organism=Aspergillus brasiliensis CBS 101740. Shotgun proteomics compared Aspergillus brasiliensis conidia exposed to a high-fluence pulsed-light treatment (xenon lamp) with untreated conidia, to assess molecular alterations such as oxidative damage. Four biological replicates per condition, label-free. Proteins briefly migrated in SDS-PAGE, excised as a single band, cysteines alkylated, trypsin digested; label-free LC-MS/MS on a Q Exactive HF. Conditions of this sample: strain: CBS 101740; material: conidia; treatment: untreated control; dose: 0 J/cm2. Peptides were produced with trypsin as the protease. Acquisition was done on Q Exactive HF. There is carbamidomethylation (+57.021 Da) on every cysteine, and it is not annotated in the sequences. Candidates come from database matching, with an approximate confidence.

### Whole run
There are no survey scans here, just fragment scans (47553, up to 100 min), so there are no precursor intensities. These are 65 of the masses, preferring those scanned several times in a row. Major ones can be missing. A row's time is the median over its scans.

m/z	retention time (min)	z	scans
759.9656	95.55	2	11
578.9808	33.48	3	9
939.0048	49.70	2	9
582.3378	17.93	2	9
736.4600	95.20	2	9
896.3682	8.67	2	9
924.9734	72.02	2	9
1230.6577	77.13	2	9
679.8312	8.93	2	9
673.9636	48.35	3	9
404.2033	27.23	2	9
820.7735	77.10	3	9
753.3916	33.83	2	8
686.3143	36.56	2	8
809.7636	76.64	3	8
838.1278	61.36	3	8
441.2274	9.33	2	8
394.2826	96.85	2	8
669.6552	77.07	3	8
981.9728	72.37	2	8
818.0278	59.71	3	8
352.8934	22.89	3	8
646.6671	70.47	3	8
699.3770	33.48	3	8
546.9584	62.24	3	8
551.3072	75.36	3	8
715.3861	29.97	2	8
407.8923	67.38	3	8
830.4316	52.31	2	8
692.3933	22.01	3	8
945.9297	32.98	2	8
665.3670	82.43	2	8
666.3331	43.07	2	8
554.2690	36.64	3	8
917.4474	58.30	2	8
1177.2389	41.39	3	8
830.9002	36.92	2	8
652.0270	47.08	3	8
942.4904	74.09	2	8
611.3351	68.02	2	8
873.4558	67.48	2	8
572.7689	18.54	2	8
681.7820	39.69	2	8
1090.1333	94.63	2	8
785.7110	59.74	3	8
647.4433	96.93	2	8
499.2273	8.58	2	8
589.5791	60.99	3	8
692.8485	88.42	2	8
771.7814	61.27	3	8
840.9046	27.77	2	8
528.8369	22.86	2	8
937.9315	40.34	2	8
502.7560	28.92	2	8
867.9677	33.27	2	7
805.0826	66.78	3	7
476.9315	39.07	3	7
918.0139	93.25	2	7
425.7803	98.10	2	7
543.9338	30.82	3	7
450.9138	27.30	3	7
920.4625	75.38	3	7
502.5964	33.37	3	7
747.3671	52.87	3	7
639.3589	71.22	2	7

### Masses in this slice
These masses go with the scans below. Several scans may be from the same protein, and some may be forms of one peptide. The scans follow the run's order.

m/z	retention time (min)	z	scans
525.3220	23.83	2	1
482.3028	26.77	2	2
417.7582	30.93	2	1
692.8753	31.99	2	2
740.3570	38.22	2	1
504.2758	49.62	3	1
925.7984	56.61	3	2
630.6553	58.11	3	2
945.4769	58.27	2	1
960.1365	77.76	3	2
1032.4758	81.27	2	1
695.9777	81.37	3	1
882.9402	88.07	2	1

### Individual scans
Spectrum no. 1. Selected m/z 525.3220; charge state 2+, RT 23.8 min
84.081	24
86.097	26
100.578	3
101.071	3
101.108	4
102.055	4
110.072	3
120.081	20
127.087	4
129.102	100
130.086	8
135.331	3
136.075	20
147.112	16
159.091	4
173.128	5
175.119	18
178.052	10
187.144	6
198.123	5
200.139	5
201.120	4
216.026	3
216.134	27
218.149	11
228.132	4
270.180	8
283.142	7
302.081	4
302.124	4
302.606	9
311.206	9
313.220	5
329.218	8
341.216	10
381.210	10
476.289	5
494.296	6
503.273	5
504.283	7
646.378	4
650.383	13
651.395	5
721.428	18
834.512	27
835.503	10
Labelled peaks:
| m/z | ion |
|---|---|
| 147.112 | y1 |
| 218.149 | y2 |
| 381.210 | y3 |
| 494.296 | y4 |
| 650.383 | y6 |
| 721.428 | y7 |
| 834.512 | y8 |
| 216.134 | b2 |
| 329.218 | b3 |
| 129.102 | y1-H2O |
| 130.086 | y1-NH3 |
| 200.139 | y2-H2O |
| 201.120 | y2-NH3 |
| 476.289 | y4-H2O |
| 198.123 | b2-H2O |
| 311.206 | b3-H2O |
| 228.132 | internal-AGV |
| 270.180 | internal-GVL |
| 313.220 | internal-KLA |
| 341.216 | internal-LAGV |
| 84.081 | immonium K-NH3 |
| 86.097 | immonium L/I |
| 101.108 | immonium K |
| 136.075 | immonium Y |
Candidate peptides:
1) SKLAGVLYAK, probability 0.99

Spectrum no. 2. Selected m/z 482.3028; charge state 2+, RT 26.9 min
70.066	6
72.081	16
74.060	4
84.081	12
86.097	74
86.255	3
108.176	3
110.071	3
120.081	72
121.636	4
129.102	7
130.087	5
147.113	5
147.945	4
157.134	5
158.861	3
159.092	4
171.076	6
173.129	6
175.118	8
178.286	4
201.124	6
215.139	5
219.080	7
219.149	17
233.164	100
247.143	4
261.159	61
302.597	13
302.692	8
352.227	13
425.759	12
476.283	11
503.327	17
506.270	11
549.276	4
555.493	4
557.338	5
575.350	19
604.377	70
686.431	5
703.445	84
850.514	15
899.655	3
Labelled peaks:
| m/z | ion |
|---|---|
| 147.113 | y1 |
| 503.327 | y4 |
| 604.377 | y5 |
| 302.692 | y5(2+) |
| 703.445 | y6 |
| 352.227 | y6(2+) |
| 850.514 | y7 |
| 425.759 | y7(2+) |
| 261.159 | b2 |
| 129.102 | y1-H2O |
| 130.087 | y1-NH3 |
| 233.164 | a2 |
| 173.129 | internal-VT-CO |
| 201.124 | internal-VT |
| 219.149 | internal-FV-CO |
| 247.143 | internal-FV |
| 72.081 | immonium V |
| 74.060 | immonium T |
| 84.081 | immonium K-NH3 |
| 86.097 | immonium L/I |
| 120.081 | immonium F |
Candidate peptides:
1) LFVTSLRK, probability 0.99

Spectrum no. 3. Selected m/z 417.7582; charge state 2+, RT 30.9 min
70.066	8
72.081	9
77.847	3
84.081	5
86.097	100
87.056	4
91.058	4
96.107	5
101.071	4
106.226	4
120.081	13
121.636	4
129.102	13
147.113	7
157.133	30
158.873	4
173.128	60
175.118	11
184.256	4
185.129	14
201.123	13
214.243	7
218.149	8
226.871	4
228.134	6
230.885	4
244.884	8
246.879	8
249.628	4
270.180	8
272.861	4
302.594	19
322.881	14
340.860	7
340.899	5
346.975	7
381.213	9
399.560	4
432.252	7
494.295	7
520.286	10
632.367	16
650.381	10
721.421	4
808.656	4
Compared with scan 1, the neutral mass is about 215.13 Da lighter. Shared peaks include that scan's y1, y2, y3, y4, y6 and y7.
Labelled peaks:
| m/z | ion |
|---|---|
| 147.113 | y1 |
| 218.149 | y2 |
| 381.213 | y3 |
| 494.295 | y4 |
| 650.381 | y6 |
| 721.421 | y7 |
| 185.129 | b2 |
| 129.102 | y1-H2O |
| 201.123 | y2-NH3 |
| 157.133 | a2 |
| 228.134 | internal-AGV |
| 270.180 | internal-GVL |
| 72.081 | immonium V |
| 84.081 | immonium K-NH3 |
| 86.097 | immonium L/I |
Candidate peptides:
1) LAGVLYAK, probability 0.99

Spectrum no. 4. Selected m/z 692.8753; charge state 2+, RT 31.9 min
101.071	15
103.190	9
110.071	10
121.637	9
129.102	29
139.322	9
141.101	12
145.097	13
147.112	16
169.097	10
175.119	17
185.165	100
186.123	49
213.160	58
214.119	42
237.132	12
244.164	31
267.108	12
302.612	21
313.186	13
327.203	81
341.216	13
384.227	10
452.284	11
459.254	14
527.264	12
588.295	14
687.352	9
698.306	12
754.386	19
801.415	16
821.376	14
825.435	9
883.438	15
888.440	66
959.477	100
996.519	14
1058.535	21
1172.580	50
Labelled peaks:
| m/z | ion |
|---|---|
| 147.112 | y1 |
| 244.164 | y2 |
| 459.254 | y5 |
| 588.295 | y6 |
| 801.415 | y8 |
| 888.440 | y9 |
| 959.477 | y10 |
| 1058.535 | y11 |
| 1172.580 | y12 |
| 213.160 | b2 |
| 327.203 | b3 |
| 129.102 | y1-H2O |
| 384.227 | y4-H2O |
| 185.165 | a2 |
| 141.101 | internal-AP-CO |
| 169.097 | internal-AP |
| 186.123 | internal-VN-CO |
| 214.119 | internal-VN |
| 313.186 | internal-VNV |
Candidate peptides:
1) IVNVASNVEGSAPK, probability 0.99

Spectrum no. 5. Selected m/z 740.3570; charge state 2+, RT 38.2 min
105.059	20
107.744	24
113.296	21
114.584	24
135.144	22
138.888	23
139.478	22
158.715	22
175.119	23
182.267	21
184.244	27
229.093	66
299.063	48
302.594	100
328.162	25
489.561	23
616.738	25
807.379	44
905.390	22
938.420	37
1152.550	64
Labelled peaks:
| m/z | ion |
|---|---|
| 175.119 | y1 |
| 807.379 | y7 |
| 938.420 | y8 |
| 1152.550 | y10 |
| 229.093 | b2 |
| 328.162 | b3 |
Candidate peptides:
1) NNVTIMTDTTVDR, probability 0.90

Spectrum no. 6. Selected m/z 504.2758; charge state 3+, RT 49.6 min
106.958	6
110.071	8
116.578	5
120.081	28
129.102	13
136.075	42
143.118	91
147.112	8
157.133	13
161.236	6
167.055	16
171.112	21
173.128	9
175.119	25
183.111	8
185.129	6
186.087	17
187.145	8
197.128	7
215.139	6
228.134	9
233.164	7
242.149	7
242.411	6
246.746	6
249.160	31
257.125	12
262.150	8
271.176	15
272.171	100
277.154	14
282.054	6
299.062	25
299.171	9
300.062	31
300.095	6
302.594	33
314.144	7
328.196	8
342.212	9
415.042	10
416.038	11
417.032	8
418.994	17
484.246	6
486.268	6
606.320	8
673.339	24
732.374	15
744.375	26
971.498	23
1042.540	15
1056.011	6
Labelled peaks:
| m/z | ion |
|---|---|
| 147.112 | y1 |
| 673.339 | y7 |
| 744.375 | y8 |
| 971.498 | y11 |
| 1042.540 | y12 |
| 171.112 | b2 |
| 228.134 | b3 |
| 129.102 | y1-H2O |
| 143.118 | a2 |
| 186.087 | internal-GGA |
| 242.149 | internal-GAI |
| 299.171 | internal-LGGA |
| 110.071 | immonium H |
| 120.081 | immonium F |
Candidate peptides:
1) GLGGAIAGGLAGGFAGHK, probability 0.90

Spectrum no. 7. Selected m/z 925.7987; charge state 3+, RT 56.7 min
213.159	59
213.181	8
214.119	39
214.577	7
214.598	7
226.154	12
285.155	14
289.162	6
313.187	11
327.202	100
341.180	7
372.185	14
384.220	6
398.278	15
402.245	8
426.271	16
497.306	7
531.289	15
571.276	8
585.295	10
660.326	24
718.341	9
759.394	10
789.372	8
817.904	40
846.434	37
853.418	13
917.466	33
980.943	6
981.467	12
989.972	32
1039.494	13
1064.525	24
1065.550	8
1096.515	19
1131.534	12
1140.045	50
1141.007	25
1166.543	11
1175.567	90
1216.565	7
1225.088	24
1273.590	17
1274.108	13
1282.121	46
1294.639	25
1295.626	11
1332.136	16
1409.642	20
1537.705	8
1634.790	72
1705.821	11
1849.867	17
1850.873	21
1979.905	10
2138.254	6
Against scan 4, the neutral mass is about 1390.64 Da heavier. Shared peaks include scan 4's b2 and b3. Shifted by that mass: that scan's y2 to 1634.790 (y14 here), y5 to 1849.867 (y17 here).
Labelled peaks:
| m/z | ion |
|---|---|
| 289.162 | y2 |
| 402.245 | y3 |
| 531.289 | y4 |
| 660.326 | y5 |
| 759.394 | y6 |
| 846.434 | y7 |
| 917.466 | y8 |
| 1064.525 | y9 |
| 1294.639 | y11 |
| 1409.642 | y12 |
| 1634.790 | y14 |
| 817.904 | y14(2+) |
| 1705.821 | y15 |
| 853.418 | y15(2+) |
| 1849.867 | y17 |
| 989.972 | y18(2+) |
| 1039.494 | y19(2+) |
| 1096.515 | y20(2+) |
| 1140.045 | y21(2+) |
| 1175.567 | y22(2+) |
| 1225.088 | y23(2+) |
| 1282.121 | y24(2+) |
| 213.159 | b2 |
| 327.202 | b3 |
| 426.271 | b4 |
| 497.306 | b5 |
| 981.467 | y18-NH3(2+) |
| 1131.534 | y21-NH3(2+) |
| 1166.543 | y22-H2O(2+) |
| 1216.565 | y23-NH3(2+) |
| 1273.590 | y24-NH3(2+) |
| 398.278 | a4 |
| 214.119 | internal-VN |
| 226.154 | internal-PK |
| 285.155 | internal-NVA |
| 313.187 | internal-VNV |
| 341.180 | internal-PKD |
| 372.185 | internal-NVAS |
| 718.341 | internal-PKDTEF |
| 1850.873 | y17 13C |
Candidate peptides:
1) IVNVASNVEGSAPKDTEFASVEELNR, probability 0.99

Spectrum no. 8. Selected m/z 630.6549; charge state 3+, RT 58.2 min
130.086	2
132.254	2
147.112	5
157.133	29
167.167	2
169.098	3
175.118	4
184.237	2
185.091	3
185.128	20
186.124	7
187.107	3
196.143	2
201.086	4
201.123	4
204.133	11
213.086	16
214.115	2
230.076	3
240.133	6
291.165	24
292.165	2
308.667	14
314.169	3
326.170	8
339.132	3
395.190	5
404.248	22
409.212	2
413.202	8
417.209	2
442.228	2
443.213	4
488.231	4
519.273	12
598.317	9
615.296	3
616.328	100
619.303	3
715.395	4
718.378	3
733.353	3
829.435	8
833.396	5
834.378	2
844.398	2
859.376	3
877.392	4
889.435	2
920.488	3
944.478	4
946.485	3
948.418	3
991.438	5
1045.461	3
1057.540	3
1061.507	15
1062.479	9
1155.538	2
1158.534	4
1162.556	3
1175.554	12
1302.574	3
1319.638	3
Labelled peaks:
| m/z | ion |
|---|---|
| 147.112 | y1 |
| 204.133 | y2 |
| 291.165 | y3 |
| 404.248 | y4 |
| 519.273 | y5 |
| 616.328 | y6 |
| 308.667 | y6(2+) |
| 715.395 | y7 |
| 185.128 | b2 |
| 314.169 | b3 |
| 442.228 | b4 |
| 1175.554 | b10 |
| 130.086 | y1-NH3 |
| 186.124 | y2-H2O |
| 187.107 | y2-NH3 |
| 598.317 | y6-H2O |
| 1155.538 | y11-H2O |
| 1158.534 | b10-NH3 |
| 157.133 | a2 |
| 185.091 | internal-PD-CO |
| 201.086 | internal-AE |
| 201.123 | internal-LS |
| 213.086 | internal-PD |
| 326.170 | internal-PDL |
| 413.202 | internal-PDLS |
| 443.213 | internal-LDDV |
Candidate peptides:
1) LAEQKFDLDDVPDLSGK, probability 0.99

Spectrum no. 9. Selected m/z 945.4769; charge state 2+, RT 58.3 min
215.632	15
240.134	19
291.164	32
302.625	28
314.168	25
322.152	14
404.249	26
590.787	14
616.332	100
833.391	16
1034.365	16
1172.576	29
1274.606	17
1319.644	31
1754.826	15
The same neutral mass as scan 8, at another charge and at about the same time. The peaks in common include that scan's b3, y3, y4 and y6.
Labelled peaks:
| m/z | ion |
|---|---|
| 291.164 | y3 |
| 404.249 | y4 |
| 616.332 | y6 |
| 314.168 | b3 |
| 1274.606 | b11 |
Candidate peptides:
1) LAEQKFDLDDVPDLSGK, probability 0.90

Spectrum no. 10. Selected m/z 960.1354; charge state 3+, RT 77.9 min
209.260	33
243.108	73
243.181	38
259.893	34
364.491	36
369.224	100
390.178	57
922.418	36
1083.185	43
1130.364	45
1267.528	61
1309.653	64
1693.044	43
Labelled peaks:
| m/z | ion |
|---|---|
| 369.224 | y3 |
| 1309.653 | y12 |
| 243.108 | b2 |
| 390.178 | b3 |
Candidate peptides:
1) NQFQGAVSTMYAATVATEGGQFIHPPR, probability 0.60
2) something else, probability 0.40

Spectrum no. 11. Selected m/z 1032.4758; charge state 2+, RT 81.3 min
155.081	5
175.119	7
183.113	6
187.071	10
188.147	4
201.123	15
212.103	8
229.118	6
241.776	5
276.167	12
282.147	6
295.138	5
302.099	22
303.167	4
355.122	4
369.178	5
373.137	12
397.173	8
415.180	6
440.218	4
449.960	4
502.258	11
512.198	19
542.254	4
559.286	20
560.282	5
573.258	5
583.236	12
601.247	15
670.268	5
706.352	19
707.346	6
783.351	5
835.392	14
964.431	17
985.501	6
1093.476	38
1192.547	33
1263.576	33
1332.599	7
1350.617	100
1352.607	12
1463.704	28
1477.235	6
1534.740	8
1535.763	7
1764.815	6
Labelled peaks:
| m/z | ion |
|---|---|
| 175.119 | y1 |
| 276.167 | y2 |
| 502.258 | y4 |
| 559.286 | y5 |
| 706.352 | y6 |
| 835.392 | y7 |
| 964.431 | y8 |
| 1093.476 | y9 |
| 1192.547 | y10 |
| 1263.576 | y11 |
| 1350.617 | y12 |
| 1463.704 | y13 |
| 1534.740 | y14 |
| 229.118 | b2 |
| 415.180 | b4 |
| 601.247 | b6 |
| 542.254 | y5-NH3 |
| 1332.599 | y12-H2O |
| 282.147 | b3-H2O |
| 397.173 | b4-H2O |
| 512.198 | b5-H2O |
| 583.236 | b6-H2O |
| 783.351 | b8-H2O |
| 201.123 | a2 |
| 155.081 | internal-GP |
| 187.071 | internal-AD |
| 302.099 | internal-ADD |
| 373.137 | internal-ADDA |
Candidate peptides:
1) EVADDAISAVEEEFGPETR, probability 0.99

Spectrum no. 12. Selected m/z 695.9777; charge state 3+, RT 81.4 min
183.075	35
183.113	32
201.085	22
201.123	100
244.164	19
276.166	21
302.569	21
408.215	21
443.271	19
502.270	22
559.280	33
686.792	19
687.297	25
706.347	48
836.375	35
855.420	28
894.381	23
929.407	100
Labelled peaks:
| m/z | ion |
|---|---|
| 276.166 | y2 |
| 559.280 | y5 |
| 706.347 | y6 |
| 836.375 | y15(2+) |
| 929.407 | y17(2+) |
| 894.381 | b9 |
| 201.123 | a2 |
Candidate peptides:
1) EVADDAISAVEEEFGPETR and a sodium ion in place of a proton (+21.982 Da), position not fixed by the fragments, probability 0.40
2) something else, probability 0.60

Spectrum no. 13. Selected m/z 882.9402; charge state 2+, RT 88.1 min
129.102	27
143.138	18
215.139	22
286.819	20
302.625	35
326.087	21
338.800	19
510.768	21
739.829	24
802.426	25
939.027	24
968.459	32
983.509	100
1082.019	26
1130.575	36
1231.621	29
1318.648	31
Labelled peaks:
| m/z | ion |
|---|---|
| 983.509 | y9 |
| 1130.575 | y10 |
| 1231.621 | y11 |
| 1318.648 | y12 |
Candidate peptides:
1) EGFLSTFPFGAFAFAR, probability 0.90

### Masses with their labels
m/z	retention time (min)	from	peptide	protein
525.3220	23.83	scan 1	SKLAGVLYAK	Retinol dehydrogenase 12 (A0A1L9U648)
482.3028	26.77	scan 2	LFVTSLRK	Retinol dehydrogenase 12 (A0A1L9U648)
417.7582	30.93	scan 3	LAGVLYAK	Retinol dehydrogenase 12 (A0A1L9U648)
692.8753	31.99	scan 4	IVNVASNVEGSAPK	Retinol dehydrogenase 12 (A0A1L9U648)
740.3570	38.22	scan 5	NNVTIMTDTTVDR	Glucose-methanol-choline oxidoreductase N-terminal domain-containing protein (A0A1L9UM00)
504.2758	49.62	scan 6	GLGGAIAGGLAGGFAGHK	Glycine zipper 2TM domain-containing protein (A0A1L9UGD6)
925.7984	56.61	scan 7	IVNVASNVEGSAPKDTEFASVEELNR	Retinol dehydrogenase 12 (A0A1L9U648)
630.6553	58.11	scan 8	LAEQKFDLDDVPDLSGK	Retinol dehydrogenase 12 (A0A1L9U648)
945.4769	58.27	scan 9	LAEQKFDLDDVPDLSGK	Retinol dehydrogenase 12 (A0A1L9U648)
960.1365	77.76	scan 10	NQFQGAVSTMYAATVATEGGQFIHPPR (uncertain)	Retinol dehydrogenase 12 (A0A1L9U648), if the peptide is right
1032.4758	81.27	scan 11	EVADDAISAVEEEFGPETR	Retinol dehydrogenase 12 (A0A1L9U648)
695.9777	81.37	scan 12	EVADDAISAVEEEFGPETR, carrying a sodium ion in place of a proton (+21.982 Da) at an undetermined site (only a guess)	Retinol dehydrogenase 12 (A0A1L9U648), if the peptide is right
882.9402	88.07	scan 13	EGFLSTFPFGAFAFAR	Glucose-methanol-choline oxidoreductase N-terminal domain-containing protein (A0A1L9UM00)

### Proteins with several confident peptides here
- Scans 1, 2, 3, 4, 7, 8, 9 and 11: 7 peptides of Retinol dehydrogenase 12 (ASPBRDRAFT_162852, A0A1L9U648). These scans cover residues 19-35, 62-88, 174-199 and 210-219 of its 342 residues. Scans 10 and 12 may belong here too.
- Scans 5 and 13: 2 peptides of Glucose-methanol-choline oxidoreductase N-terminal domain-containing protein (ASPBRDRAFT_42411, A0A1L9UM00). These scans cover residues 211-223 and 338-353 of its 579 residues.